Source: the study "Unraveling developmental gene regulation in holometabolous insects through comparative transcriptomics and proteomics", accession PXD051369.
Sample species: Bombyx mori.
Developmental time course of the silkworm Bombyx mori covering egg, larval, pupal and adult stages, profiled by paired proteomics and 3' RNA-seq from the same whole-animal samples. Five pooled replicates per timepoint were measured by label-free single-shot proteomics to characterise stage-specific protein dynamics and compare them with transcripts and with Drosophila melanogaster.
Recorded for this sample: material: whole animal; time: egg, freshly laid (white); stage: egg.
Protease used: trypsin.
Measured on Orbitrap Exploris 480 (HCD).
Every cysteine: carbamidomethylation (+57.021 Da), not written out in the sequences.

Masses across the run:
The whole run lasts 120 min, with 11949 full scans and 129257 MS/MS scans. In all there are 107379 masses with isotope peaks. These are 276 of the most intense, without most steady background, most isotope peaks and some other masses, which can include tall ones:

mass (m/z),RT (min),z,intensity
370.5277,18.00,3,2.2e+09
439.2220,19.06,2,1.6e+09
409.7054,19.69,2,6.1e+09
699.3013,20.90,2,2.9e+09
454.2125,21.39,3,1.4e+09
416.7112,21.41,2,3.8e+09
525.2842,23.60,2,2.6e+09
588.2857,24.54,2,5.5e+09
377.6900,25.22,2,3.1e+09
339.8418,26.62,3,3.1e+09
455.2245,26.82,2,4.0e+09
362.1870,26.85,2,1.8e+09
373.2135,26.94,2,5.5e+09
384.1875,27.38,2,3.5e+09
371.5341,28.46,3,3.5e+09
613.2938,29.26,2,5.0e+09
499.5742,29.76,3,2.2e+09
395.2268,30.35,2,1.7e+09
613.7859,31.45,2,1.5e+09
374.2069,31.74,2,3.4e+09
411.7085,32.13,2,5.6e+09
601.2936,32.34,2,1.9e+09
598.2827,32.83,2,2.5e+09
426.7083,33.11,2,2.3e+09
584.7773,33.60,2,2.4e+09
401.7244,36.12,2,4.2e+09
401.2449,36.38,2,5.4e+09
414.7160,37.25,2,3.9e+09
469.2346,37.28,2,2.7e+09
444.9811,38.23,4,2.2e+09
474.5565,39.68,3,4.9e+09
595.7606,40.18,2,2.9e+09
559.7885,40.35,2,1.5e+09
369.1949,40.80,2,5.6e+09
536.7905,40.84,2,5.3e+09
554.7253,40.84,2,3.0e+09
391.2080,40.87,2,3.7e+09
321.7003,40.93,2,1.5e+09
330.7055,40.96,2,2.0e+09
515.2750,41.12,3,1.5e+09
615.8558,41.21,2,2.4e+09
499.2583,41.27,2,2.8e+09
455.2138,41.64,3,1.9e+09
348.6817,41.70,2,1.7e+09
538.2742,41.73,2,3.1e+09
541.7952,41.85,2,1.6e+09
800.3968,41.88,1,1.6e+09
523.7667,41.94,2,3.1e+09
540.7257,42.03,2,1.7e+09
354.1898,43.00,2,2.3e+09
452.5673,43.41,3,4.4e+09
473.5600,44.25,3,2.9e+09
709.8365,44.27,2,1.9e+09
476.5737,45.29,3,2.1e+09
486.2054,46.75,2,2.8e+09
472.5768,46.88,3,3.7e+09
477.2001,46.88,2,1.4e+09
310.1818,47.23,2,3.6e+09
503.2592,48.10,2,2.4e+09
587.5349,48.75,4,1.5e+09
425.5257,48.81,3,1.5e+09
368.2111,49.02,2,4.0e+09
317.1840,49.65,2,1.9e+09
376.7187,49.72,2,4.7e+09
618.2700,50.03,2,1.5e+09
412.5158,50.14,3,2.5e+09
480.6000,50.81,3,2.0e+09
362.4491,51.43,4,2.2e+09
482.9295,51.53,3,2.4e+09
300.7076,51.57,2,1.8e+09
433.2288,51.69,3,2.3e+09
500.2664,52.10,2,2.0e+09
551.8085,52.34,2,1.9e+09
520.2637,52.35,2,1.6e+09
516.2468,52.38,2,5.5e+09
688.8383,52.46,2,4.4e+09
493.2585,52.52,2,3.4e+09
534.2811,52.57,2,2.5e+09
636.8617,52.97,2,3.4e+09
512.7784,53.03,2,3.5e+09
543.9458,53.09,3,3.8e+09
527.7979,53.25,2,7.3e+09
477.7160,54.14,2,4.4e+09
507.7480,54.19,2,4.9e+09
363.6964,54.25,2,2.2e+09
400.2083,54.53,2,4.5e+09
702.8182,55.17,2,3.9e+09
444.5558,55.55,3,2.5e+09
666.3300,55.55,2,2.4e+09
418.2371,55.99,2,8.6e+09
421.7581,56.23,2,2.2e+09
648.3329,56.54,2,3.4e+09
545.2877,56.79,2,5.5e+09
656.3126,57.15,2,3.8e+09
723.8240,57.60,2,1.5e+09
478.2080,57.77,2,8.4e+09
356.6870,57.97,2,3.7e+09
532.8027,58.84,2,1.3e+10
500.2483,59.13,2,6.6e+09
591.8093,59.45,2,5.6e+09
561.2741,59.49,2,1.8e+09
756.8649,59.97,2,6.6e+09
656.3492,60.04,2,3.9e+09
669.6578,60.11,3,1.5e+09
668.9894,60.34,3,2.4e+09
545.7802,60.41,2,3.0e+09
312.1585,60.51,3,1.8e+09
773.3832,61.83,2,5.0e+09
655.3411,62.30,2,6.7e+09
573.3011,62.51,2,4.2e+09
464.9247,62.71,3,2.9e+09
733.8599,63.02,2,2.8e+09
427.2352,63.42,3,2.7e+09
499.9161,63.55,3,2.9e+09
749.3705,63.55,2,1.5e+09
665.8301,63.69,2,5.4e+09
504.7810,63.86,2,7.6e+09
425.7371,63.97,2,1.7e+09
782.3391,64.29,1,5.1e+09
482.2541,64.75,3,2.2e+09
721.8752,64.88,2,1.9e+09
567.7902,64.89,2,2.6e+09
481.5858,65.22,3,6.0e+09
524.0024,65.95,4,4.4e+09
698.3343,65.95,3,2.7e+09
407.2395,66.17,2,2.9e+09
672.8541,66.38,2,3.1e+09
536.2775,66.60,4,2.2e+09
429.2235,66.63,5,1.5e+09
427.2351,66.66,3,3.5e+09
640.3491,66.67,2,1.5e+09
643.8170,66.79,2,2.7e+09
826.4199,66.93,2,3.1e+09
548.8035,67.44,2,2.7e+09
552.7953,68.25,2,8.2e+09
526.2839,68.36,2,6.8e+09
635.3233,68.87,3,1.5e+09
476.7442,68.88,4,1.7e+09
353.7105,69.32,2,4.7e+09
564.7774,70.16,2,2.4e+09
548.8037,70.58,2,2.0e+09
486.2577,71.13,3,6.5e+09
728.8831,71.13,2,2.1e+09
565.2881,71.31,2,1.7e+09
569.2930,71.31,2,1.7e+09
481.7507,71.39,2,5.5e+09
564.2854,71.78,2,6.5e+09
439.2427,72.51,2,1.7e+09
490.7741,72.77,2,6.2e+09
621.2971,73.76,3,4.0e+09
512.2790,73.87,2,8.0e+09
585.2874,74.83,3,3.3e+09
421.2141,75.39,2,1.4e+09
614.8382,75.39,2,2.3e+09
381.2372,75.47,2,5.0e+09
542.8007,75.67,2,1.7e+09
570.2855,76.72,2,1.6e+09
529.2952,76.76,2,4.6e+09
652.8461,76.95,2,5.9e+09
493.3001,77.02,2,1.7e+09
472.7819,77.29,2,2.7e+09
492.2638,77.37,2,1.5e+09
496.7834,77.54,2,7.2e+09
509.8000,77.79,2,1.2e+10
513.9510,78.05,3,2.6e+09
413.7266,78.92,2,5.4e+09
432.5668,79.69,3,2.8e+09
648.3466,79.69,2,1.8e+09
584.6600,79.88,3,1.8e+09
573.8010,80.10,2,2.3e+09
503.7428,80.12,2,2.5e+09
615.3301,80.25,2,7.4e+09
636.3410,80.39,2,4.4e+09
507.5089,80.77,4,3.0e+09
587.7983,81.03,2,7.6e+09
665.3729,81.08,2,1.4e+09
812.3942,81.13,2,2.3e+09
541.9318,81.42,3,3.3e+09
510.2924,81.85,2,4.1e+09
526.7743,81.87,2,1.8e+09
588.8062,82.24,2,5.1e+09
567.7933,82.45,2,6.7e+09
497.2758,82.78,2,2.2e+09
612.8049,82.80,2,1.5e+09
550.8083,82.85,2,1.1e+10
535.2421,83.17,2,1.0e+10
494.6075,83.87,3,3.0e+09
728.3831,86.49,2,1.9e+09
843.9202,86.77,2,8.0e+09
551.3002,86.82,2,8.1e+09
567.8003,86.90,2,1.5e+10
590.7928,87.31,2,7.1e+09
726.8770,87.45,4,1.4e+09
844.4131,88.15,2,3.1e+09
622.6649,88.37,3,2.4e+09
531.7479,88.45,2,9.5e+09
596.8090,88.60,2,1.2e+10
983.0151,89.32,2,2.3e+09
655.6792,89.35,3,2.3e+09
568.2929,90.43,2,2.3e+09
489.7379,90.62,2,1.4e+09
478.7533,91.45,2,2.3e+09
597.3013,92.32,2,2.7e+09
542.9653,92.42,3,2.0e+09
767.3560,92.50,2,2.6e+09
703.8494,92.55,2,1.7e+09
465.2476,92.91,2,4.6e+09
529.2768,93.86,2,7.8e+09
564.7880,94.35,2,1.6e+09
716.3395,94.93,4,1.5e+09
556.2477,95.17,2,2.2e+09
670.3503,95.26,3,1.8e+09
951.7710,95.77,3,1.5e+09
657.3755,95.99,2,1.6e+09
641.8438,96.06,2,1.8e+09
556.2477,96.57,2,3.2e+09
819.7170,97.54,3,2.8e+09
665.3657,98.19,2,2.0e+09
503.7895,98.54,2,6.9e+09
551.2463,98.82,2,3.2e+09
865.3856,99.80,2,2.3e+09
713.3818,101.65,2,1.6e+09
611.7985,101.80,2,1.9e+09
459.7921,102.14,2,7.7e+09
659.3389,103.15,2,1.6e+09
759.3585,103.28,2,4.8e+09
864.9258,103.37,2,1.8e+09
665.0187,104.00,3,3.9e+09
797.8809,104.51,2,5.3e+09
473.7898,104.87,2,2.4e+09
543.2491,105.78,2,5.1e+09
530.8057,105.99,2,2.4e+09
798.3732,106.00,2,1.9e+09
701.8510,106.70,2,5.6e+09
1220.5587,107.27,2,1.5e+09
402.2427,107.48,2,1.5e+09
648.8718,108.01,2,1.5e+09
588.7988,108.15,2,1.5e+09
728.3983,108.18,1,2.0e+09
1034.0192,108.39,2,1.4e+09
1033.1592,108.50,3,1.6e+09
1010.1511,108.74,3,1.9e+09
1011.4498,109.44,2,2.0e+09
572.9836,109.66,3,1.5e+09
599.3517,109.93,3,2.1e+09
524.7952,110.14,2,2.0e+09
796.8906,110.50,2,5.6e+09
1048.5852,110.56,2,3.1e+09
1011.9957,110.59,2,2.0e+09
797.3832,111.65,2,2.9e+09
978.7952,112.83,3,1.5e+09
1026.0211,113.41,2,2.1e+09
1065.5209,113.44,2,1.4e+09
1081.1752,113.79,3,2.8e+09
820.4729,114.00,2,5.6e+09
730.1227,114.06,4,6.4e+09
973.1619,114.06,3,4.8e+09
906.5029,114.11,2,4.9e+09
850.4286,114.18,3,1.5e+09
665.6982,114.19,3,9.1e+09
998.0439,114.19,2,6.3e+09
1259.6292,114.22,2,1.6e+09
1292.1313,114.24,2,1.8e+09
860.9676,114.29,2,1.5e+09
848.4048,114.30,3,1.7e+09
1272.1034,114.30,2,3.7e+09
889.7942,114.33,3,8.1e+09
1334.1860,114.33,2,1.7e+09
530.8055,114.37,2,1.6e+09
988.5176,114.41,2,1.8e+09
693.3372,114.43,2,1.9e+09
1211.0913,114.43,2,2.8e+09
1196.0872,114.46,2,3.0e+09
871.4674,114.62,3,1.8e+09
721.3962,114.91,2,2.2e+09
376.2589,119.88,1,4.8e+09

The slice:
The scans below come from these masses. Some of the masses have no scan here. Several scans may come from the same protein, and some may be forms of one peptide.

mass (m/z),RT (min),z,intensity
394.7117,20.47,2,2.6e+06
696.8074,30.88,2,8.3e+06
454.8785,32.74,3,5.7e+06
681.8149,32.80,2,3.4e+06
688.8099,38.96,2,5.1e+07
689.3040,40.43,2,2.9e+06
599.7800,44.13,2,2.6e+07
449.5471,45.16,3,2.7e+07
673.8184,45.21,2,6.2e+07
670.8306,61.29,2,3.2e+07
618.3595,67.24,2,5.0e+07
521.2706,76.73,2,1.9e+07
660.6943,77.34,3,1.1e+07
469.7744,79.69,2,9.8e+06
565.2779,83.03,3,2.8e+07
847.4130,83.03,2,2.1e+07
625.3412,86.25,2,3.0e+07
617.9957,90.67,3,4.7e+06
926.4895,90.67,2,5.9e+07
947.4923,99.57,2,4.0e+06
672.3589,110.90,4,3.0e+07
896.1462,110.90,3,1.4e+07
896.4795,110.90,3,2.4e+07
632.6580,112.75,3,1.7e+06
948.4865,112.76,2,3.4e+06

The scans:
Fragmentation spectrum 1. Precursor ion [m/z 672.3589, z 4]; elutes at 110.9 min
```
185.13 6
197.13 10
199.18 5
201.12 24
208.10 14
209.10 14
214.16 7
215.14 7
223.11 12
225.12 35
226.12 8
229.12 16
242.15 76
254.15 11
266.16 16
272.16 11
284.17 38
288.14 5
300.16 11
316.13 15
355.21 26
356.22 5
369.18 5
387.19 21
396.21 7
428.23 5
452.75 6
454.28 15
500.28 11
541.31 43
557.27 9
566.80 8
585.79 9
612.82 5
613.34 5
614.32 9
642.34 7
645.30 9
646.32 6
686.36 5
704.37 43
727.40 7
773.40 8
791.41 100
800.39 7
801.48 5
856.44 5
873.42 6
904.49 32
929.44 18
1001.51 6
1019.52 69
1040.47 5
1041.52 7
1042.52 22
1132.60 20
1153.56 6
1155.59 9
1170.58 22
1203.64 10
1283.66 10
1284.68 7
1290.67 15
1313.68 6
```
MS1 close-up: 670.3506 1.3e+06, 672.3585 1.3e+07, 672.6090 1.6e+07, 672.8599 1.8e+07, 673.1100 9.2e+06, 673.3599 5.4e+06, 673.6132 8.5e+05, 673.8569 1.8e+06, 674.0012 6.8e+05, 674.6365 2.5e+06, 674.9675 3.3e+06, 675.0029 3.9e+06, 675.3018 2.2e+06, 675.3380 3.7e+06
Fragment annotation: y2 +HK (284.17); y3 +A (355.21); y4 +V (454.28); y5 +S (541.31); y6 +Y (704.37); y7 +S (791.41); y7^2 (396.21); y8 +I (904.49); y8^2 (452.75); y9 +D (1019.52); y10 +I (1132.60); y10^2 (566.80); y11 +A (1203.64); y12 +S (1290.67); b2 +LQ (242.15); b3 +W (428.23); b4 +E (557.27); b9 (1170.58); b9^2 (585.79); b10 +I (1283.66); y2-H2O (266.16); y6-H2O (686.36); y9-H2O (1001.51); b2-NH3 (225.12); b9-NH3 (1153.56); a2 (214.16); internal AI (185.13); internal LS (201.12); internal AH (209.10); internal ID (229.12); internal LSA-H2O (254.15); internal LSA (272.16); internal AID (300.16); internal EIL (356.22); internal KEE-H2O (369.18); internal KEE (387.19)
Candidate sequences:
- LQWELNKEEILSAIDISYSVAHK, 99%

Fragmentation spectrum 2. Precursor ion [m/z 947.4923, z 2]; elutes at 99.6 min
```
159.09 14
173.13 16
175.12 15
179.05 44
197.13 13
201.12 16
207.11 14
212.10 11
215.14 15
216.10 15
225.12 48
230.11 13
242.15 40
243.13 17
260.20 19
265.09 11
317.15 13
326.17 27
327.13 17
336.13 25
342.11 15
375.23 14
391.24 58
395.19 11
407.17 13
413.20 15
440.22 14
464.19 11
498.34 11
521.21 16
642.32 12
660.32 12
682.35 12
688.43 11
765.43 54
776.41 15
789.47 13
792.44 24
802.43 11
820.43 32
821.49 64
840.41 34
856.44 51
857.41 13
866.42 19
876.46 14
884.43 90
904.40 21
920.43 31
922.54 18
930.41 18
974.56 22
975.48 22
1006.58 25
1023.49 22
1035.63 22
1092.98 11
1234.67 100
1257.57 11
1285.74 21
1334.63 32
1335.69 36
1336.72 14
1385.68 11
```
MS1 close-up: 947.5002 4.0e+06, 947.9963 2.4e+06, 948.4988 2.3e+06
Fragment annotation: y2 +LK (260.20); y3 +D (375.23); y6 +SLL (688.43); y7 +T (789.47); y9 +GQ (974.56); y11 +PY (1234.67); y12 +T (1335.69); b2 +(ac)-LS (243.13); b6 (660.32); b8 +PY (920.43); b2-H2O (225.12); b3-H2O (326.17); b4-H2O (413.20); b6-H2O (642.32); a2 (215.14); internal TSQ (317.15)
Candidate sequences:
- (ac)-LSTSQTPYGQTSLLDLK, 85%

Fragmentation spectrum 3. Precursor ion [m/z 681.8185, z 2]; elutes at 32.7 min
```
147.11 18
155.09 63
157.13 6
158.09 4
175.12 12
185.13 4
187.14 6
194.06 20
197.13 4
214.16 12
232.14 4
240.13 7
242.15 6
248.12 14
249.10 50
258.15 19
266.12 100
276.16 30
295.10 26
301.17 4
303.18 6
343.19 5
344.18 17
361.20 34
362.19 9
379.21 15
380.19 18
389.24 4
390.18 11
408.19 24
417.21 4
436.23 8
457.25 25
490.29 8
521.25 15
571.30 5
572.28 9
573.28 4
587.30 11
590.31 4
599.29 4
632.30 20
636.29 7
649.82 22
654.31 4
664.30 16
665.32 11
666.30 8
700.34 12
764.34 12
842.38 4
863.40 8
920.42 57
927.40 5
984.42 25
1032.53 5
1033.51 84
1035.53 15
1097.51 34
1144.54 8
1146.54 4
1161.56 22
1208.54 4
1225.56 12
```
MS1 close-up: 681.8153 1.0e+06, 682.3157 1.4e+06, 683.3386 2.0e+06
Fragment annotation: y1 +R (175.12); y2 +G (232.14); y3 +A (303.18); y5 +AM(ox) (521.25); y7 +QD (764.34); y8 +Y (927.40); y9 +G (984.42); y10 +L (1097.51); y11 +Q (1225.56); b2 +HQ (266.12); b3 +L (379.21); b4 +G (436.23); b5 +Y (599.29); b7 +QD (842.38); y1-NH3 (158.09); y5-CH4SO (457.25); y6-CH4SO (572.28); y7-CH4SO (700.34); y8-CH4SO (863.40); y9-CH4SO (920.42); y10-CH4SO (1033.51); y11-CH4SO (1161.56); y11-NH3 (1208.54); b2-H2O (248.12); b2-NH3 (249.10); b3-H2O (361.20); a5 (571.30); parent-CH4SO^2 (649.82)
Candidate sequences:
- HQLGYQDAM(ox)AGR, 90%

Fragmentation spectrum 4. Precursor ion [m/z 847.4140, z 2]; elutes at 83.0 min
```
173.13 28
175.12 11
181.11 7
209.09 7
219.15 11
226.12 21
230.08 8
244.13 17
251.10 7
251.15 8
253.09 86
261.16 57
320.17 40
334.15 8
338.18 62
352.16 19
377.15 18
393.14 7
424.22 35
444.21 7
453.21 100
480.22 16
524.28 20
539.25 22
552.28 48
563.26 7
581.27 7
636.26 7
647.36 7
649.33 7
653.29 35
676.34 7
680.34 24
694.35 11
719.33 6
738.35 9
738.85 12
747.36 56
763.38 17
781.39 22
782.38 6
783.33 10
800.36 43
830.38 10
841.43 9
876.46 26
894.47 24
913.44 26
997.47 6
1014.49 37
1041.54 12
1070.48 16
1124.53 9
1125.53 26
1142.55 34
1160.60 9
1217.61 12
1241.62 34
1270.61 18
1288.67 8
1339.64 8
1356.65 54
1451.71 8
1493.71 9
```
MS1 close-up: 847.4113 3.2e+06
Fragment annotation: y2 +NK (261.16); y3 +Y (424.22); y4 +D (539.25); y5 +N (653.29); y6 +F (800.36); y7 +L (913.44); y8 +T (1014.49); y9 +Q (1142.55); y10 +V (1241.62); y11 +D (1356.65); y12 +H (1493.71); y12^2 (747.36); b3 +SLH (338.18); b4 +D (453.21); b5 +V (552.28); b6 +Q (680.34); b7 +T (781.39); b8 +L (894.47); b9 +F (1041.54); b11 +ND (1270.61); y2-NH3 (244.13); y5-NH3 (636.26); y6-NH3 (783.33); y8-NH3 (997.47); y9-H2O (1124.53); y9-NH3 (1125.53); y12-H2O^2 (738.35); y12-NH3^2 (738.85); b3-H2O (320.17); b7-H2O (763.38); b8-H2O (876.46); a2 (173.13); a5 (524.28); internal ND (230.08); internal LH (251.15); internal HD (253.09); internal HDV (352.16); internal FND (377.15); internal DVQT (444.21); internal HDVQ (480.22)
Candidate sequences:
- SLHDVQTLFNDYNK, 99%

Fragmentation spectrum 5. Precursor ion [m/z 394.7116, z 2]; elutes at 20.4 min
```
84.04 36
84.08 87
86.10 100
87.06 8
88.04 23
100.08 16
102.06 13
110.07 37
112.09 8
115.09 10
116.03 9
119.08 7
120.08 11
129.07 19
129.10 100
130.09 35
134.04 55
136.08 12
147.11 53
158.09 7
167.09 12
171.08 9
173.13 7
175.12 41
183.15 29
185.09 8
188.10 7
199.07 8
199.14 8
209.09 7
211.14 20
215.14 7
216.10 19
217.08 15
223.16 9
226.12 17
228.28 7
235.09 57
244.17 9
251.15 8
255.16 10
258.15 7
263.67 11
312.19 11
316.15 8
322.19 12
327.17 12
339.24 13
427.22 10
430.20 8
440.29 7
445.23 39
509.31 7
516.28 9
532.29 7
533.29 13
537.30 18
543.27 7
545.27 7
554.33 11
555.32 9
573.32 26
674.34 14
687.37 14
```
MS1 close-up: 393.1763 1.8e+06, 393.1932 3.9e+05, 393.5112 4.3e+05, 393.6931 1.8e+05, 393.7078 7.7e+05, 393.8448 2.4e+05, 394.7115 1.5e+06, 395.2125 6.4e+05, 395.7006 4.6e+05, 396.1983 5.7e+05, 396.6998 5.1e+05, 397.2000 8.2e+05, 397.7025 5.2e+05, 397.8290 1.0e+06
Fragment annotation: y1 +D (134.04); y2 +T (235.09); y4 +PI (445.23); y5 +K (573.32); y6 +N (687.37); b2 +TN (216.10); b5 +KPI (554.33); y1-H2O (116.03); y2-H2O (217.08); y4-H2O (427.22); y5-H2O (555.32); b2-NH3 (199.07); b3-NH3 (327.17); b5-NH3 (537.30); a2 (188.10); internal PIT (312.19); internal KPI (339.24); internal KPIT (440.29); immonium K-NH3 (84.08); immonium L/I (86.10); immonium N (87.06); immonium D (88.04)
Candidate sequences:
- TNKPITD, 99%

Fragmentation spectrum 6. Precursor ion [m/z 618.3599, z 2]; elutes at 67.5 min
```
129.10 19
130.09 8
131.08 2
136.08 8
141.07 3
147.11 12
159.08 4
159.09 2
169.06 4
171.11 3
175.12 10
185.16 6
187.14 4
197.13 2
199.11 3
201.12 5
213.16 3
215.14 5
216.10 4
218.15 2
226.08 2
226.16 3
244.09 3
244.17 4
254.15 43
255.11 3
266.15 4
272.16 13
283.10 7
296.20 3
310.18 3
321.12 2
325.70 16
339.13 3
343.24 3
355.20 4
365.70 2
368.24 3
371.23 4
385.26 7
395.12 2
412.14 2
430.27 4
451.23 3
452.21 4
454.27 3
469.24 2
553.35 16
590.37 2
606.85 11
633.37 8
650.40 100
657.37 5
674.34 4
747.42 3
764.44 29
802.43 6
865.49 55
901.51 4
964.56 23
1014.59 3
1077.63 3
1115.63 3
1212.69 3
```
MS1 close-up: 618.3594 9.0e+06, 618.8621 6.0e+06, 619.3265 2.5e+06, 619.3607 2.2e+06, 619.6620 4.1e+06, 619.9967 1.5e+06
Fragment annotation: y1 +R (175.12); y3 +PI (385.26); y5 +PA (553.35); y6 +P (650.40); y6^2 (325.70); y7 +N (764.44); y8 +T (865.49); y9 +V (964.56); b2 +GT (159.08); b3 +I (272.16); b4 +V (371.23); y6-NH3 (633.37); y7-NH3 (747.42); b2-H2O (141.07); b3-H2O (254.15); b5-H2O (454.27); a2 (131.08); a3 (244.17); a4 (343.24); internal IV-CO (185.16); internal TI-CO (187.14); internal TI-H2O (197.13); internal VT (201.12); internal IV (213.16); internal TI (215.14); internal TN (216.10); internal PPA (266.15)
Candidate sequences:
- GTIVTNPPAPIR, 99%

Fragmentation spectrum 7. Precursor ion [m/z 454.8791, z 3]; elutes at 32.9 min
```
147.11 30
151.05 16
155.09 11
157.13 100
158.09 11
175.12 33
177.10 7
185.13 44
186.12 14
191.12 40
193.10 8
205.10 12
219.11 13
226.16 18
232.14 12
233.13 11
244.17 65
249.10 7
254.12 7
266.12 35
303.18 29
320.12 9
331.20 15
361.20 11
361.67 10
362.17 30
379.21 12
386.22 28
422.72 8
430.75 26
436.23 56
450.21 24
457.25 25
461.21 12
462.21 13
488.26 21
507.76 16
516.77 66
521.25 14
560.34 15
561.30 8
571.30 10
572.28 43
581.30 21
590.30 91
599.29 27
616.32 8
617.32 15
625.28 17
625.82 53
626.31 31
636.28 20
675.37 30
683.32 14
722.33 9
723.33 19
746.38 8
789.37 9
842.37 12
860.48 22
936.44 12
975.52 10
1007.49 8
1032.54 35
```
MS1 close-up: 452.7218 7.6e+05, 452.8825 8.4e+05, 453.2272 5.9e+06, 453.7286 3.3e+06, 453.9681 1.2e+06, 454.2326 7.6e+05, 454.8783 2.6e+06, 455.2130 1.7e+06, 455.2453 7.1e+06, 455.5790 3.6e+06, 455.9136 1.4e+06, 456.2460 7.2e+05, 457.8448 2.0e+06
Same neutral mass as scan 3, in a different charge state and at about the same time. Recurring here: scan 3's b2, b3, b4, b5, y1, y2, y3 and y5.
Fragment annotation: y1 +R (175.12); y2 +G (232.14); y3 +A (303.18); y4 +M(ox) (450.21); y5 +A (521.25); y6 +D (636.28); b2 +HQ (266.12); b3 +L (379.21); b4 +G (436.23); b5 +Y (599.29); y1-NH3 (158.09); y4-CH4SO (386.22); y5-CH4SO (457.25); y6-CH4SO (572.28); b2-NH3 (249.10); b3-H2O (361.20); a5 (571.30)
Candidate sequences:
- HQLGYQDAM(ox)AGR, 99%
Another precursor seems to contribute: LAFGDGKDKTSPK (3+), giving y1 (147.11); b2 (185.13); y2 (244.17); y3 (331.20); y5 (560.34); y6 (675.37); y8 (860.48); y9 (975.52); y10 (1032.54)

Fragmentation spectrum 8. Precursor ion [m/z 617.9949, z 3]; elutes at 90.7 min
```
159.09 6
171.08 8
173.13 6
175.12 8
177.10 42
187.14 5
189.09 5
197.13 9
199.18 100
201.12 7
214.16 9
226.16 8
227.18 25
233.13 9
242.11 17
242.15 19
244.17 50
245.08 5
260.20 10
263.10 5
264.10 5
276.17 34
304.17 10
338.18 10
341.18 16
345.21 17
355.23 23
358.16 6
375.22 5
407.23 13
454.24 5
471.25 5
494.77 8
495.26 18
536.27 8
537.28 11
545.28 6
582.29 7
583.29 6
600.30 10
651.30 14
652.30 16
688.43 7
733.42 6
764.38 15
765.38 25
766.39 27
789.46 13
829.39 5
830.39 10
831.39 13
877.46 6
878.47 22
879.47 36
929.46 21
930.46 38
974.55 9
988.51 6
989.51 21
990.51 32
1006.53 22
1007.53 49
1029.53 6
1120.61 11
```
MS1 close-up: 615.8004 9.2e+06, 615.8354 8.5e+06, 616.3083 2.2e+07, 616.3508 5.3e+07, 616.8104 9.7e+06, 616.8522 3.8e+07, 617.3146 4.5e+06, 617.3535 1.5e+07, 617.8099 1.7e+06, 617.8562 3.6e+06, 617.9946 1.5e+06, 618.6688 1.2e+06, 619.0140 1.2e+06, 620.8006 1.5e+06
Against scan 2, the neutral mass is about 42.01 Da lighter. Shared peaks include that scan's y2, y3, y6, y7 and y9. Shifted by that mass: scan 2's b2 to 201.12.
Fragment annotation: y2 +LK (260.20); y3 +D (375.22); y6 +SLL (688.43); y7 +T (789.46); y9 +GQ (974.55); b2 +LS (201.12); b6-H2O (600.30); a2 (173.13)
Candidate sequences:
- LSTSQTPYGQTSLLDLK, 90%

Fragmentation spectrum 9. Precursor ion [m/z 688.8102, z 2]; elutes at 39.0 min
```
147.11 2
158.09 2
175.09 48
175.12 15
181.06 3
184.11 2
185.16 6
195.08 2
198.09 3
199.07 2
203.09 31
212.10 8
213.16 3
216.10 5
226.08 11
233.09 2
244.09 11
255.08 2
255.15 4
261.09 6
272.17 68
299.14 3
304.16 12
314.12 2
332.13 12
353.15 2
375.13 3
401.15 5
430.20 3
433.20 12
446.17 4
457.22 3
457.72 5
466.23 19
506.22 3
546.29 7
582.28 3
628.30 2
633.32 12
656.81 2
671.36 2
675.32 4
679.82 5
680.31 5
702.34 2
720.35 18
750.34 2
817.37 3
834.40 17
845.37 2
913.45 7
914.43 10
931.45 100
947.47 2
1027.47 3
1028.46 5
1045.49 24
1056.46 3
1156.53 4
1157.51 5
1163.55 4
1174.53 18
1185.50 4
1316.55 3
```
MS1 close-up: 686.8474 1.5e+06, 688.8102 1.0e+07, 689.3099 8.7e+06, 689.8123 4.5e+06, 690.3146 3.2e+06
Fragment annotation: y1 +R (175.12); y2 +E (304.16); y3 +E (433.20); y4 +I (546.29); y5 +S (633.32); y6 +S (720.35); y7 +N (834.40); y8 +P (931.45); y8^2 (466.23); y9 +N (1045.49); y10 +E (1174.53); b2 +AM (203.09); b3 +E (332.13); b4 +N (446.17); y1-NH3 (158.09); y6-H2O (702.34); y7-NH3 (817.37); y8-NH3 (914.43); y8-H2O^2 (457.22); y8-NH3^2 (457.72); y9-NH3 (1028.46); y10-H2O (1156.53); y10-NH3 (1157.51); b3-H2O (314.12); a2 (175.09); internal NP-CO (184.11); internal NP (212.10); internal EN-CO (216.10); internal EN-H2O (226.08); internal ME-CO (233.09); internal EN (244.09); internal ME (261.09); internal PNS (299.14); internal MEN (375.13)
Candidate sequences:
- AMENPNSSIEER, 99%

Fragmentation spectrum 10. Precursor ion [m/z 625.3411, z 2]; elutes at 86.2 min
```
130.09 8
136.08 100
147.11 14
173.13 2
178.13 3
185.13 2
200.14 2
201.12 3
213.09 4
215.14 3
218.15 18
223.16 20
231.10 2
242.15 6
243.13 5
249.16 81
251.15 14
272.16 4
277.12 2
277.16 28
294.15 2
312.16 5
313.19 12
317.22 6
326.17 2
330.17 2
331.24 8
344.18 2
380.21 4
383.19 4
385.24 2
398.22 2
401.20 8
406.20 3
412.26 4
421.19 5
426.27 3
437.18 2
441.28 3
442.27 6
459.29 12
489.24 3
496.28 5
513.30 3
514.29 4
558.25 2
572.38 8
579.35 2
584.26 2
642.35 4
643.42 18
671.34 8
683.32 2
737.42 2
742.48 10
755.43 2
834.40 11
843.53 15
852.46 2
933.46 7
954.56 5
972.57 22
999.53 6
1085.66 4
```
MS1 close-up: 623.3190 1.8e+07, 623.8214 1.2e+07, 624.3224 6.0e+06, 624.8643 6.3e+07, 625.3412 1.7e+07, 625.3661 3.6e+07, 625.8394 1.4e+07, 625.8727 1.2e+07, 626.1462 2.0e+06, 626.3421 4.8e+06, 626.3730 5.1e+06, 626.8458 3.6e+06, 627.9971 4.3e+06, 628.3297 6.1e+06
Fragment annotation: y1 +K (147.11); y2 +A (218.15); y3 +V (317.22); y5 +YV (579.35); y7 +CL (852.46); y8 +F (999.53); b2 +HL (251.15); b3 +F (398.22); b4 +C (558.25); b5 +L (671.34); b6 +Y (834.40); b7 +V (933.46); y1-NH3 (130.09); y2-H2O (200.14); y2-NH3 (201.12); b3-H2O (380.21); a2 (223.16); internal LFC (421.19); internal FCLY (584.26); immonium Y (136.08)
Candidate sequences:
- HLFCLYVVAK, 99%
Another precursor seems to contribute: YLETVAIQIAK (2+), giving b2 (277.16); y3 (331.24); b3 (406.20); y4 (459.29); y5 (572.38); y7 (742.48); y8 (843.53); y9 (972.57); y10 (1085.66)

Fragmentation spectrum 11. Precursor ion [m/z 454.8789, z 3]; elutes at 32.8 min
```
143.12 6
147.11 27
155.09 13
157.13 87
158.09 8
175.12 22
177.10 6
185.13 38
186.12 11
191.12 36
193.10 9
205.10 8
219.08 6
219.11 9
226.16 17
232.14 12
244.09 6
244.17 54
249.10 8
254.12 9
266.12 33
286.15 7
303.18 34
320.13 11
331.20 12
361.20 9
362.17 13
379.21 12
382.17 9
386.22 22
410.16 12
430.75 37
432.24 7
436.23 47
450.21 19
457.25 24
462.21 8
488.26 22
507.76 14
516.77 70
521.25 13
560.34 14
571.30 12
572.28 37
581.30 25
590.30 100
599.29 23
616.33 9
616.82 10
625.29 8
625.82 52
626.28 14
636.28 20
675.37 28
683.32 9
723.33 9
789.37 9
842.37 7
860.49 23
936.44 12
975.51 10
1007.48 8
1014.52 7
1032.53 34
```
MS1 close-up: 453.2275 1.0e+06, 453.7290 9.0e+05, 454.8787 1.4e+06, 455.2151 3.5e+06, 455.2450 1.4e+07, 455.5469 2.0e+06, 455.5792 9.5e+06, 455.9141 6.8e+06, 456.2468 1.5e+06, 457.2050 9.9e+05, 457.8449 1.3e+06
The same precursor as scan 7 and at about the same time. Shared peaks include that scan's b4, b5, y1, y2, y3, y4, y5 and y6.
Fragment annotation: y1 +R (175.12); y2 +G (232.14); y3 +A (303.18); y4 +M(ox) (450.21); y5 +A (521.25); y6 +D (636.28); b2 +HQ (266.12); b3 +L (379.21); b4 +G (436.23); b5 +Y (599.29); b7 +QD (842.37); y1-NH3 (158.09); y3-NH3 (286.15); y4-CH4SO (386.22); y5-CH4SO (457.25); y6-CH4SO (572.28); b2-NH3 (249.10); a5 (571.30)
Candidate sequences:
- HQLGYQDAM(ox)AGR, 99%
Another precursor seems to contribute: LAFGDGKDKTSPK (3+), giving y1 (147.11); b2 (185.13); y2 (244.17); y3 (331.20); y4 (432.24); y5 (560.34); y6 (675.37); y8 (860.49); y9 (975.51); y10 (1032.53)

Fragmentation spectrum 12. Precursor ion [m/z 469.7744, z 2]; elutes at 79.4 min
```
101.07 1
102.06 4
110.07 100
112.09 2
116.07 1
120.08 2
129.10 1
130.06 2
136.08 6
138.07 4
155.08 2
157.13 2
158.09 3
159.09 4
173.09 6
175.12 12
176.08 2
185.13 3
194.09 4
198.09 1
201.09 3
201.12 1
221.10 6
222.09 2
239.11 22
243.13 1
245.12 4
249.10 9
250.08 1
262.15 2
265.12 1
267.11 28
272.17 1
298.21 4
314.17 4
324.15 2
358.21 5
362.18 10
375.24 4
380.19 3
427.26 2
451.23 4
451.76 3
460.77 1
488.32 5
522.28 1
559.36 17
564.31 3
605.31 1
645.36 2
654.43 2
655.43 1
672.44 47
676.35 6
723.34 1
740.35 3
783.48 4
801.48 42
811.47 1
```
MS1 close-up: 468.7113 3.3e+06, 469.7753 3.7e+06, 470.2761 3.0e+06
Fragment annotation: y1 +R (175.12); y4 +SLI (488.32); y5 +A (559.36); y6 +L (672.44); b2 +EH (267.11); b3 +L (380.19); b4 +A (451.23); y1-NH3 (158.09); y6-H2O (654.43); b2-H2O (249.10); b3-H2O (362.18); a1 (102.06); a2 (239.11); parent-H2O^2 (460.77); internal LA-CO (157.13); internal LA (185.13); internal SL (201.12); immonium H (110.07); immonium R-NH3 (112.09)
Candidate sequences:
- EHLASLIR, 60%
- EHLALSIR, 20%
- HELASLIR, 15%

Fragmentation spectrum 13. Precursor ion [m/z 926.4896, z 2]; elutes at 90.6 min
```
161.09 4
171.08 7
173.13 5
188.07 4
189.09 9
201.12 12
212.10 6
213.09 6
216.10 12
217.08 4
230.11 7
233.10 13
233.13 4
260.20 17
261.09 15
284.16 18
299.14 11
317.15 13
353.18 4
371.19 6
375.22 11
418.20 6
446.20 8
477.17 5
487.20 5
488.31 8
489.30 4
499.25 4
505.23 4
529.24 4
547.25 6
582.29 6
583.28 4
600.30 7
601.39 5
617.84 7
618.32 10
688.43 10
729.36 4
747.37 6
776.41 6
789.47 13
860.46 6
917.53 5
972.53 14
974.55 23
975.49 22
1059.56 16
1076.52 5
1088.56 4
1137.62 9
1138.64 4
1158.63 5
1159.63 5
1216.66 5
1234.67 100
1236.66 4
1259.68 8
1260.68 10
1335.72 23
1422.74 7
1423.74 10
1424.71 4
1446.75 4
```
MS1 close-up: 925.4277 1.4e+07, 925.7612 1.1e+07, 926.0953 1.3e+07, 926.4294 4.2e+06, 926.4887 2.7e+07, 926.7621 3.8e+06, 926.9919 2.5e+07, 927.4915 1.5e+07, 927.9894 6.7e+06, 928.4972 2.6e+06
The same neutral mass as scan 8, at another charge and at about the same time. Recurring here: scan 8's b2, y2, y3, y6, y7 and y9.
Fragment annotation: y2 +LK (260.20); y3 +D (375.22); y4 +L (488.31); y5 +L (601.39); y6 +S (688.43); y7 +T (789.47); y8 +Q (917.53); y9 +G (974.55); y10 +Y (1137.62); y11 +P (1234.67); y11^2 (617.84); y12 +T (1335.72); b2 +LS (201.12); y11-H2O (1216.66); y13-NH3 (1446.75); b3-H2O (284.16); b4-H2O (371.19); b5-H2O (499.25); b6-H2O (600.30); a2 (173.13); internal ST-CO (161.09); internal ST-H2O (171.08); internal ST (189.09); internal QT-H2O (212.10); internal SQ (216.10); internal QT (230.11); internal TSQ-H2O (299.14); internal TSQ (317.15); internal TSQT (418.20); internal PYGQ (446.20); internal PYGQT (547.25)
Candidate sequences:
- LSTSQTPYGQTSLLDLK, 99%

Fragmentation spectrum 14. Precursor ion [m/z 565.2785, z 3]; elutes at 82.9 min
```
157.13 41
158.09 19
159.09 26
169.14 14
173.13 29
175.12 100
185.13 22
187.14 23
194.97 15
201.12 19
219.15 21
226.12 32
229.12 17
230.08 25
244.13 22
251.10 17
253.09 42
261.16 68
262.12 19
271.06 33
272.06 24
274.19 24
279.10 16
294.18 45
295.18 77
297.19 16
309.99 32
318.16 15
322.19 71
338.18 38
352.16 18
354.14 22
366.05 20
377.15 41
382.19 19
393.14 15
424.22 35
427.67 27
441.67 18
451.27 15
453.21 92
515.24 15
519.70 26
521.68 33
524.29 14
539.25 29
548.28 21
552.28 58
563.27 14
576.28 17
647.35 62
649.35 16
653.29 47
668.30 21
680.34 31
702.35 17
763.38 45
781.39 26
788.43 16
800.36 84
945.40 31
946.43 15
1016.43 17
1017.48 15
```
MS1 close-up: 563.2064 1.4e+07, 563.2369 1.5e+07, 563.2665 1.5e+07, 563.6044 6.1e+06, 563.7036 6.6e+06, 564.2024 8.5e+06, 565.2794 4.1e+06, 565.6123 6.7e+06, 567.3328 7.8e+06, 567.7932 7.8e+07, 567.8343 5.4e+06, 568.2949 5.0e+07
Same neutral mass as scan 4, in a different charge state and at about the same time. Recurring here: that scan's b5, b6, b7, y2, y3, y4, y5 and y6.
Fragment annotation: y2 +NK (261.16); y3 +Y (424.22); y4 +D (539.25); y5 +N (653.29); y6 +F (800.36); b2 +SL (201.12); b3 +H (338.18); b4 +D (453.21); b5 +V (552.28); b6 +Q (680.34); b7 +T (781.39); y2-NH3 (244.13); y9-NH3^2 (563.27); b7-H2O (763.38); b7-H2O^2 (382.19); a2 (173.13); a5 (524.29); internal HDV (352.16); internal FND (377.15)
Candidate sequences:
- SLHDVQTLFNDYNK, 99%

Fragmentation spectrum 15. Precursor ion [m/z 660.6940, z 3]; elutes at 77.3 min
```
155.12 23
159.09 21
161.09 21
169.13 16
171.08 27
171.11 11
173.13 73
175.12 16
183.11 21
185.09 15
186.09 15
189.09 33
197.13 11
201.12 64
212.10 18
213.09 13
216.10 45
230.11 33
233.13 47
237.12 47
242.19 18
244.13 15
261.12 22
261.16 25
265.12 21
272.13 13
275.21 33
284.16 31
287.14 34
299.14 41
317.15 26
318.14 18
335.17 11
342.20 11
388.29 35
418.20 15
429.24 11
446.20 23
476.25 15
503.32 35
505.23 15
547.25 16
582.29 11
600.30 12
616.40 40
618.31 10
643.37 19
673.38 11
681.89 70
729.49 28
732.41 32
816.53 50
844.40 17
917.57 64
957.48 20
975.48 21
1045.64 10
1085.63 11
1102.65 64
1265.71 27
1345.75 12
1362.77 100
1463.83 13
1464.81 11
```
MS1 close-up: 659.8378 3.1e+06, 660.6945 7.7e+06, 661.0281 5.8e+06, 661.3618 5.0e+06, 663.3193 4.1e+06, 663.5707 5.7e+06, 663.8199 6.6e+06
Against scan 13, the neutral mass is about 128.10 Da heavier. The peaks in common include scan 13's b2. Shifted by that mass: that scan's y2 to 388.29 (y3 here), y3 to 503.32 (y4 here), y4 to 616.40 (y5 here), y5 to 729.49 (y6 here), y6 to 816.53 (y7 here).
Fragment annotation: y2 +KK (275.21); y3 +L (388.29); y4 +D (503.32); y5 +L (616.40); y6 +L (729.49); y7 +S (816.53); y8 +T (917.57); y9 +Q (1045.64); y10 +G (1102.65); y11 +Y (1265.71); y12 +P (1362.77); y12^2 (681.89); y13 +T (1463.83); y13^2 (732.41); b2 +LS (201.12); b6 (618.31); y10-NH3 (1085.63); y12-NH3 (1345.75); y12-NH3^2 (673.38); b2-H2O (183.11); b3-H2O (284.16); b6-H2O (600.30); a2 (173.13); internal ST-CO (161.09); internal ST-H2O (171.08); internal GQ (186.09); internal ST (189.09); internal QT-H2O (212.10); internal SQ (216.10); internal QT (230.11); internal PY-CO (233.13); internal LK (242.19); internal PY (261.12); internal TSQ-H2O (299.14); internal TSQ (317.15); internal PYG (318.14); internal LLD (342.20); internal TSQT (418.20); internal SLLD (429.24); internal PYGQ (446.20); internal PYGQT (547.25)
Candidate sequences:
- LSTSQTPYGQTSLLDLKK, 99%

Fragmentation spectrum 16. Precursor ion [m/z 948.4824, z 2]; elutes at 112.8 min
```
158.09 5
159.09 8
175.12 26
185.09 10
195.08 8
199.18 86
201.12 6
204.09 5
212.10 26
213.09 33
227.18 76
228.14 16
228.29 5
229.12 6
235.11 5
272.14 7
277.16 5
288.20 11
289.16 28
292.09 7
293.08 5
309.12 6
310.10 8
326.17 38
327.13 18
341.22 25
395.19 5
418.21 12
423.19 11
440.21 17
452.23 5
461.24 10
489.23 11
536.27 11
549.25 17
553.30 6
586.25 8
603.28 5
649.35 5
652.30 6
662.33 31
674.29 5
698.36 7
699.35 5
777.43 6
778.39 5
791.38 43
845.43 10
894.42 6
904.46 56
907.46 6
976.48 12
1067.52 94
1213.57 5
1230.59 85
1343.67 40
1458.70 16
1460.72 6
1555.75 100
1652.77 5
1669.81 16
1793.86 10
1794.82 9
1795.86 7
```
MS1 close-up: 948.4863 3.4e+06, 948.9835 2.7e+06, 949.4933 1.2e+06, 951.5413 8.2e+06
Fragment annotation: y1 +R (175.12); y2 +N (289.16); y3 +E (418.21); y4 +M (549.25); y5 +L (662.33); y6 +E (791.38); y7 +L (904.46); y8 +Y (1067.52); y9 +Y (1230.59); y10 +L (1343.67); y11 +D (1458.70); y12 +P (1555.75); y13 +N (1669.81); b2 +LL (227.18); b3 +N (341.22); b5 +PD (553.30); y1-NH3 (158.09); y2-NH3 (272.14); y9-NH3 (1213.57); y13-NH3 (1652.77); b5-NH3 (536.27); b6-NH3 (649.35); a2 (199.18); internal PD-CO (185.09); internal DL-CO (201.12); internal NP (212.10); internal PD (213.09); internal LN (228.14); internal DL (229.12); internal LY (277.16); internal PDL (326.17); internal NPD (327.13); internal LNPD (440.21); internal PDLY (489.23); internal PDLYY (652.30)
Candidate sequences:
- LLNPDLYYLELMENR, 99%

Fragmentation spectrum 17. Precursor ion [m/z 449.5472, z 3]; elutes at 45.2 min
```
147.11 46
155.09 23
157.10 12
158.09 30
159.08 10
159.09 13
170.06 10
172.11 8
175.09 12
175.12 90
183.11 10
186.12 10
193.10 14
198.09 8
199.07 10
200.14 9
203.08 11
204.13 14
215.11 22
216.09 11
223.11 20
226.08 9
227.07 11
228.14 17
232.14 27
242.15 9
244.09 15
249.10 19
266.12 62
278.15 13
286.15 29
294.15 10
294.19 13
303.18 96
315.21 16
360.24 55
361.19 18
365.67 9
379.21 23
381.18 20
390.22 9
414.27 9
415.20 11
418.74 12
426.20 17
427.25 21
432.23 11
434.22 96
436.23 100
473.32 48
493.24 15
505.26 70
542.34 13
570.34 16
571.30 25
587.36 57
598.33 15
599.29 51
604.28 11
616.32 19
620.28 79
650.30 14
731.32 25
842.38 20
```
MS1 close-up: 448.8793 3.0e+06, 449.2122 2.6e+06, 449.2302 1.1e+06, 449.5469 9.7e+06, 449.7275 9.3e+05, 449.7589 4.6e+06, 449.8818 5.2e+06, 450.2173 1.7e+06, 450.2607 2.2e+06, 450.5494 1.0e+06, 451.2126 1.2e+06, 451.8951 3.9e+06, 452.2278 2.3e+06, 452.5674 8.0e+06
Against scan 11, this peptide measures about 16.00 Da lighter. Recurring here: scan 11's b2, b3, b4, b5, b7, y1, y2 and y3. Shifted by that mass: that scan's y4 to 434.22, y5 to 505.26, y6 to 620.28.
Fragment annotation: y1 +R (175.12); y2 +G (232.14); y3 +A (303.18); y4 +M (434.22); y5 +A (505.26); y6 +D (620.28); b2 +HQ (266.12); b3 +L (379.21); b4 +G (436.23); b5 +Y (599.29); b7 +QD (842.38); y1-NH3 (158.09); y2-NH3 (215.11); y3-NH3 (286.15); y7-NH3 (731.32); y7-H2O^2 (365.67); b2-NH3 (249.10); a5 (571.30); internal AM-CO (175.09); internal AM (203.08); internal QL (242.15); internal QD (244.09)
Candidate sequences:
- HQLGYQDAMAGR, 99%

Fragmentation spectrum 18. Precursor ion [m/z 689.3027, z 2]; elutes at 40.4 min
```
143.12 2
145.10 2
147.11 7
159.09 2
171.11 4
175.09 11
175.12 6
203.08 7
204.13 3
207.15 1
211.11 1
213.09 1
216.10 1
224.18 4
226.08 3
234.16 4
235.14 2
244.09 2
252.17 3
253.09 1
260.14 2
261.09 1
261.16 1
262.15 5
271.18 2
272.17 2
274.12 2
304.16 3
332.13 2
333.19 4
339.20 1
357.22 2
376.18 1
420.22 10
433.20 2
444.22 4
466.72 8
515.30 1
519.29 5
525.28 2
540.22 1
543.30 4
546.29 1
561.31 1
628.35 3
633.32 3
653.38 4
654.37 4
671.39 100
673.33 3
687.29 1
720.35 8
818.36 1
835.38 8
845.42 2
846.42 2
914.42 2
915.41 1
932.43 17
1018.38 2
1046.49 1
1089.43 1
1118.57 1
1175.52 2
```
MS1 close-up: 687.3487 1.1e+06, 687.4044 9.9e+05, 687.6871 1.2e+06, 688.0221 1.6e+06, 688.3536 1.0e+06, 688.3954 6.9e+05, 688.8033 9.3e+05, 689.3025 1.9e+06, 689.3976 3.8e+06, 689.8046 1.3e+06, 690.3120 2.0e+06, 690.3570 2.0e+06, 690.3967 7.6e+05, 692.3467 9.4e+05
Against scan 9, the neutral mass is about 0.98 Da heavier. Shared peaks include that scan's b2, b3, y1, y2, y3, y4, y5 and y6. Moved by the same mass, divided by the ion's charge: that scan's y7 to 835.38, y8 to 932.43, y8^2 to 466.72, y9 to 1046.49, y10 to 1175.52.
Fragment annotation: y1 +R (175.12); y2 +E (304.16); y3 +E (433.20); y4 +I (546.29); y5 +S (633.32); y6 +S (720.35); y7 +N(deam) (835.38); y8 +P (932.43); y8^2 (466.72); y9 +N (1046.49); y10 +E (1175.52); b2 +AM (203.08); b3 +E (332.13); y7-NH3 (818.36); y8-H2O (914.42); y8-NH3 (915.41); a2 (175.09)
Candidate sequences:
- AMENPN(deam)SSIEER, 99%

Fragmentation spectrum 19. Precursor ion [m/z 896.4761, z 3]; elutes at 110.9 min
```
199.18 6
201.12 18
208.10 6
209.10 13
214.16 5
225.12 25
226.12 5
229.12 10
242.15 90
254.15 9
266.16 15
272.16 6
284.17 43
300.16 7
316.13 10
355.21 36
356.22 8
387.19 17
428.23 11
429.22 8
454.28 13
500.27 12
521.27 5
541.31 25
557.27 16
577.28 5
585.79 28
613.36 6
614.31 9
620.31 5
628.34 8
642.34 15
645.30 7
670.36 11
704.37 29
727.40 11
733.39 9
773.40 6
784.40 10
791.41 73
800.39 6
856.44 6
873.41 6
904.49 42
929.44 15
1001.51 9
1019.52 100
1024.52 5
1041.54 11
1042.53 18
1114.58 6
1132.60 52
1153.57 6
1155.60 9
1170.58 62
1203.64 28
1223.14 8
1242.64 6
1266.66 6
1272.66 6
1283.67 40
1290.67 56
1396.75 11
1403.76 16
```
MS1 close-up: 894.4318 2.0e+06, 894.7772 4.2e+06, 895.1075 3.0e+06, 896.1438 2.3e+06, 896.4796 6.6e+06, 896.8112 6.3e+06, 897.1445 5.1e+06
Fragment annotation: y2 +HK (284.17); y3 +A (355.21); y4 +V (454.28); y5 +S (541.31); y6 +Y (704.37); y7 +S (791.41); y8 +I (904.49); y9 +D (1019.52); y10 +I (1132.60); y11 +A (1203.64); y12 +S (1290.67); y13 +L (1403.76); y21^2 (1223.14); b2 +LQ (242.15); b3 +W (428.23); b4 +E (557.27); b5 +L (670.36); b6 +N (784.40); b8 +KE (1041.54); b8^2 (521.27); b9 +E (1170.58); b9^2 (585.79); b10 +I (1283.67); b10^2 (642.34); b11 +L (1396.75); y2-H2O (266.16); y7-H2O (773.40); y9-H2O (1001.51); y10-H2O (1114.58); y12-H2O (1272.66); b2-NH3 (225.12); b8-NH3 (1024.52); b9-NH3^2 (577.28); b12-H2O^2 (733.39); a2 (214.16); internal LS (201.12); internal AH (209.10); internal ID (229.12); internal LSA-H2O (254.15); internal LSA (272.16); internal AID (300.16); internal EIL (356.22); internal KEE (387.19); internal KEEI (500.27)
Candidate sequences:
- LQWELNKEEILSAIDISYSVAHK selected as M+1, 99%

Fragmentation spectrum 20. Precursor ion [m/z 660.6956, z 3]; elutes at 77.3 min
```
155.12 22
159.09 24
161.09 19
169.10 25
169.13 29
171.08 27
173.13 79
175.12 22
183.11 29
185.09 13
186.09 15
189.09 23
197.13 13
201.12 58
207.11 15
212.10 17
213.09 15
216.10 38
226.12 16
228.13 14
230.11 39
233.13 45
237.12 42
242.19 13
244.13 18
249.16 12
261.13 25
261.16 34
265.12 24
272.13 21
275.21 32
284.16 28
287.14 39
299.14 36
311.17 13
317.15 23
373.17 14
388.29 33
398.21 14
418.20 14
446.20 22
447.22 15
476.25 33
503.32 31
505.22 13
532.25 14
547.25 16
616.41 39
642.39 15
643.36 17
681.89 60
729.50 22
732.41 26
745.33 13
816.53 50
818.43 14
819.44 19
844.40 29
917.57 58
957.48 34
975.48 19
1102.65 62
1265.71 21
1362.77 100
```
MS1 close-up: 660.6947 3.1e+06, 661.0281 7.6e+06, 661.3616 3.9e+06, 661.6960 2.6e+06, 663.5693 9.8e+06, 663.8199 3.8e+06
The same precursor as scan 15 and at about the same time. Shared peaks include that scan's y5, y7, y8, y10, y11, y12, y12^2 and y13^2.
Fragment annotation: y2 +KK (275.21); y3 +L (388.29); y4 +D (503.32); y5 +L (616.41); y7 +SL (816.53); y8 +T (917.57); y10 +GQ (1102.65); y11 +Y (1265.71); y12 +P (1362.77); y12^2 (681.89); y13^2 +T (732.41); b2 +LS (201.12); b2-H2O (183.11); b3-H2O (284.16); a2 (173.13); internal ST-CO (161.09); internal ST-H2O (171.08); internal GQ (186.09); internal ST (189.09); internal QT-H2O (212.10); internal SQ (216.10); internal QT (230.11); internal PY-CO (233.13); internal LK (242.19); internal PY (261.13); internal TSQ-H2O (299.14); internal TSQ (317.15); internal TSQT (418.20); internal PYGQ (446.20); internal PYGQT (547.25)
Candidate sequences:
- LSTSQTPYGQTSLLDLKK, 99%

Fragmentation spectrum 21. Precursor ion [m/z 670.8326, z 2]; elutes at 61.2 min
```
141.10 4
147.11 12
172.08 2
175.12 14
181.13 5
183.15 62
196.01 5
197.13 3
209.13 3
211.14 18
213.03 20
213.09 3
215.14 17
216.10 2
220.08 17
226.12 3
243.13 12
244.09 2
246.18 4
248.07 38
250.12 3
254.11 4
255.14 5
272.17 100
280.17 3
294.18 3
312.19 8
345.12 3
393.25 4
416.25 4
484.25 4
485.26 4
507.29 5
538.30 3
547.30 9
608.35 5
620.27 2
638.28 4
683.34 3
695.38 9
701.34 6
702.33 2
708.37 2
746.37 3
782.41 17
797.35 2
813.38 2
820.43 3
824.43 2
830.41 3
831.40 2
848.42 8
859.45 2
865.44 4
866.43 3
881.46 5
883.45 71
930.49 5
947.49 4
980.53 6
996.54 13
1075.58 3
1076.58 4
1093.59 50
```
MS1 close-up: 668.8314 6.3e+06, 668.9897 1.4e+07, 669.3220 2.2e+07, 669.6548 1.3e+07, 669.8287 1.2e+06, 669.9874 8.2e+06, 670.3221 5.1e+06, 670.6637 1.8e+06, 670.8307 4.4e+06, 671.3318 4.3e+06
Fragment annotation: y1 +K (147.11); y2 +V (246.18); y3 +F (393.25); y4 +N (507.29); y5 +T (608.35); y6 +S (695.38); y7 +S (782.41); y8 +T (883.45); y9 +I (996.54); y10 +P (1093.59); y10^2 (547.30); b2 +SC (248.07); b3 +P (345.12); y8-H2O (865.44); y8-NH3 (866.43); y10-H2O (1075.58); a2 (220.08); internal PI-CO (183.15); internal IT-H2O (197.13); internal PI (211.14); internal IT (215.14); internal TN (216.10); internal PIT-H2O (294.18); internal PIT (312.19)
Candidate sequences:
- SCPITSSTNFVK, 99%

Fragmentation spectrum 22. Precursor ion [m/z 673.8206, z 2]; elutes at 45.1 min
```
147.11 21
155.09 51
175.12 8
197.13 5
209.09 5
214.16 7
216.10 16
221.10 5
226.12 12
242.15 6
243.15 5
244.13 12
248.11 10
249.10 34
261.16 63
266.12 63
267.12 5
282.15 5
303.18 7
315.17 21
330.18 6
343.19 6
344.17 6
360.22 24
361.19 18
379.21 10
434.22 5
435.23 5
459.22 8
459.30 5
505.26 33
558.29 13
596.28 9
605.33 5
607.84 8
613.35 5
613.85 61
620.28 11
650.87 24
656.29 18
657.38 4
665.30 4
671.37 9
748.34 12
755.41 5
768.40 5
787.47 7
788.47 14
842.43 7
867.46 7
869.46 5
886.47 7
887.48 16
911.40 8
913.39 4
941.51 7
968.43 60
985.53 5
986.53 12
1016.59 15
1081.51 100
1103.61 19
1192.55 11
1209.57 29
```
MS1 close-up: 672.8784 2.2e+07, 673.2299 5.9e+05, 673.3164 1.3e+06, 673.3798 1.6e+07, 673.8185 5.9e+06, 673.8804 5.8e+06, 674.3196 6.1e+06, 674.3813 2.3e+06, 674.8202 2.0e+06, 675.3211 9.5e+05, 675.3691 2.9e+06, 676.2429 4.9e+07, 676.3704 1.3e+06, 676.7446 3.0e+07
The same neutral mass as scan 17, at another charge and at about the same time. The peaks in common include that scan's b2, b3, y1, y3, y4, y5 and y6.
Fragment annotation: y1 +R (175.12); y3 +AG (303.18); y4 +M (434.22); y5 +A (505.26); y6 +D (620.28); y7 +Q (748.34); y8 +Y (911.40); y9 +G (968.43); y10 +L (1081.51); y11 +Q (1209.57); b2 +HQ (266.12); b3 +L (379.21); y11-NH3 (1192.55); y11-H2O^2 (596.28); b2-H2O (248.11); b2-NH3 (249.10); parent-NH3^2 (665.30); internal QL-CO (214.16); internal QL (242.15)
Candidate sequences:
- HQLGYQDAMAGR, 99%

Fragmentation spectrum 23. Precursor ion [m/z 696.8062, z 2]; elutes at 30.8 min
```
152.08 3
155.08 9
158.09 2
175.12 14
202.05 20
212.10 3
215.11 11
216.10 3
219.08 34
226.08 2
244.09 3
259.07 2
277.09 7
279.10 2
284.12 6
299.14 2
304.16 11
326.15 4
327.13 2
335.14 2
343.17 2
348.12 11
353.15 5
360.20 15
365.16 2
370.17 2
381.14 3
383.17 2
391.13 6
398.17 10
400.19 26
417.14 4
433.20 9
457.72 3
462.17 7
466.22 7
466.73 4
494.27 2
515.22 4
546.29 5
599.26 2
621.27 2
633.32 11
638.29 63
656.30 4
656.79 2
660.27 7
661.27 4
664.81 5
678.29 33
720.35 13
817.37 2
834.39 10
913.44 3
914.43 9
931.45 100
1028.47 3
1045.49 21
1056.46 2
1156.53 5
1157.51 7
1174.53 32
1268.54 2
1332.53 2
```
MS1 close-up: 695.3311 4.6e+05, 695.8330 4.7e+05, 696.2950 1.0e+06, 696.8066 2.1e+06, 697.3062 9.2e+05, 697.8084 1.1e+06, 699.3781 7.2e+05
Against scan 9, the neutral mass is about 15.99 Da heavier. Shared peaks include that scan's y4, y5, y6, y7, y8, y8^2, y9 and y10. Moved by the same mass: scan 9's b2 to 219.08, b3 to 348.12, b4 to 462.17.
Fragment annotation: y1 +R (175.12); y2 +E (304.16); y3 +E (433.20); y4 +I (546.29); y5 +S (633.32); y6 +S (720.35); y7 +N (834.39); y8 +P (931.45); y8^2 (466.22); y9 +N (1045.49); y10 +E (1174.53); b2 +AM(ox) (219.08); b3 +E (348.12); b4 +N (462.17); y1-NH3 (158.09); y7-NH3 (817.37); y8-H2O (913.44); y8-NH3 (914.43); y8-NH3^2 (457.72); y9-NH3 (1028.47); y10-NH3 (1157.51); b2-CH4SO (155.08); b3-CH4SO (284.12); b4-CH4SO (398.17); parent-CH4SO^2 (664.81); internal NP (212.10); internal EN-CO (216.10); internal EN-H2O (226.08); internal EN (244.09); internal M(ox)E-H2O (259.07); internal M(ox)E (277.09); internal PNS (299.14); internal NPN (326.15); internal M(ox)EN (391.13)
Candidate sequences:
- AM(ox)ENPNSSIEER, 99%

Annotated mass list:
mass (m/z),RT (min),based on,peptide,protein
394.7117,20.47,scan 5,TNKPITD,carnitine O-palmitoyltransferase (A0A8R2AIX3)
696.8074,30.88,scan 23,AM(ox)ENPNSSIEER,carnitine O-palmitoyltransferase (A0A8R2AIX3)
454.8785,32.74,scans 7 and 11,HQLGYQDAM(ox)AGR,carnitine O-palmitoyltransferase (A0A8R2AIX3)
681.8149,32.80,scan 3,HQLGYQDAM(ox)AGR,carnitine O-palmitoyltransferase (A0A8R2AIX3)
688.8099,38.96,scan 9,AMENPNSSIEER,carnitine O-palmitoyltransferase (A0A8R2AIX3)
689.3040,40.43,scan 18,AMENPN(deam)SSIEER,carnitine O-palmitoyltransferase (A0A8R2AIX3)
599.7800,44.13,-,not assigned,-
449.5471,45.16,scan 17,HQLGYQDAMAGR,carnitine O-palmitoyltransferase (A0A8R2AIX3)
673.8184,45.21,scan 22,HQLGYQDAMAGR,carnitine O-palmitoyltransferase (A0A8R2AIX3)
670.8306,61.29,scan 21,SCPITSSTNFVK,carnitine O-palmitoyltransferase (A0A8R2AIX3)
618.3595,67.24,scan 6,GTIVTNPPAPIR,carnitine O-palmitoyltransferase (A0A8R2AIX3)
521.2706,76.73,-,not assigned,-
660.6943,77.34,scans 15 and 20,LSTSQTPYGQTSLLDLKK,carnitine O-palmitoyltransferase (A0A8R2AIX3)
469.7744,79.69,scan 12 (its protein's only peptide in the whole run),EHLASLIR (uncertain),"Homeobox domain-containing protein (A0A8R2G8W8), if the peptide is right (rests on one peptide)"
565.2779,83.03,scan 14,SLHDVQTLFNDYNK,carnitine O-palmitoyltransferase (A0A8R2AIX3)
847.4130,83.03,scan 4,SLHDVQTLFNDYNK,carnitine O-palmitoyltransferase (A0A8R2AIX3)
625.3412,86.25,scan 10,HLFCLYVVAK,carnitine O-palmitoyltransferase (A0A8R2AIX3)
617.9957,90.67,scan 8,LSTSQTPYGQTSLLDLK,carnitine O-palmitoyltransferase (A0A8R2AIX3)
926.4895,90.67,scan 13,LSTSQTPYGQTSLLDLK,carnitine O-palmitoyltransferase (A0A8R2AIX3)
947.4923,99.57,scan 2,(ac)-LSTSQTPYGQTSLLDLK,carnitine O-palmitoyltransferase (A0A8R2AIX3)
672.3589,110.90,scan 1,LQWELNKEEILSAIDISYSVAHK,carnitine O-palmitoyltransferase (A0A8R2AIX3)
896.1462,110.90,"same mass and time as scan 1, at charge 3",LQWELNKEEILSAIDISYSVAHK,carnitine O-palmitoyltransferase (A0A8R2AIX3)
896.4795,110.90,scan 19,LQWELNKEEILSAIDISYSVAHK selected as M+1,carnitine O-palmitoyltransferase (A0A8R2AIX3)
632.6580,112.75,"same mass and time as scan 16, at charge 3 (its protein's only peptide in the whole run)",LLNPDLYYLELMENR,Uncharacterized protein (A0A8R2QV15) (rests on one peptide)
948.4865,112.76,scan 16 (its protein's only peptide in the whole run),LLNPDLYYLELMENR,Uncharacterized protein (A0A8R2QV15) (rests on one peptide)

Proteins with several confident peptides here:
- Scans 1, 2, 3, 4, 5, 6, 7, 8, 9, 10, 11, 13, 14, 15, 17, 18, 19, 20, 21, 22 and 23: 10 peptides of carnitine O-palmitoyltransferase (101737109, A0A8R2AIX3). These scans cover residues 503-537, 616-627, 638-649, 654-663, 682-699, 739-750, 755-768 and 772-778 of its 778 residues.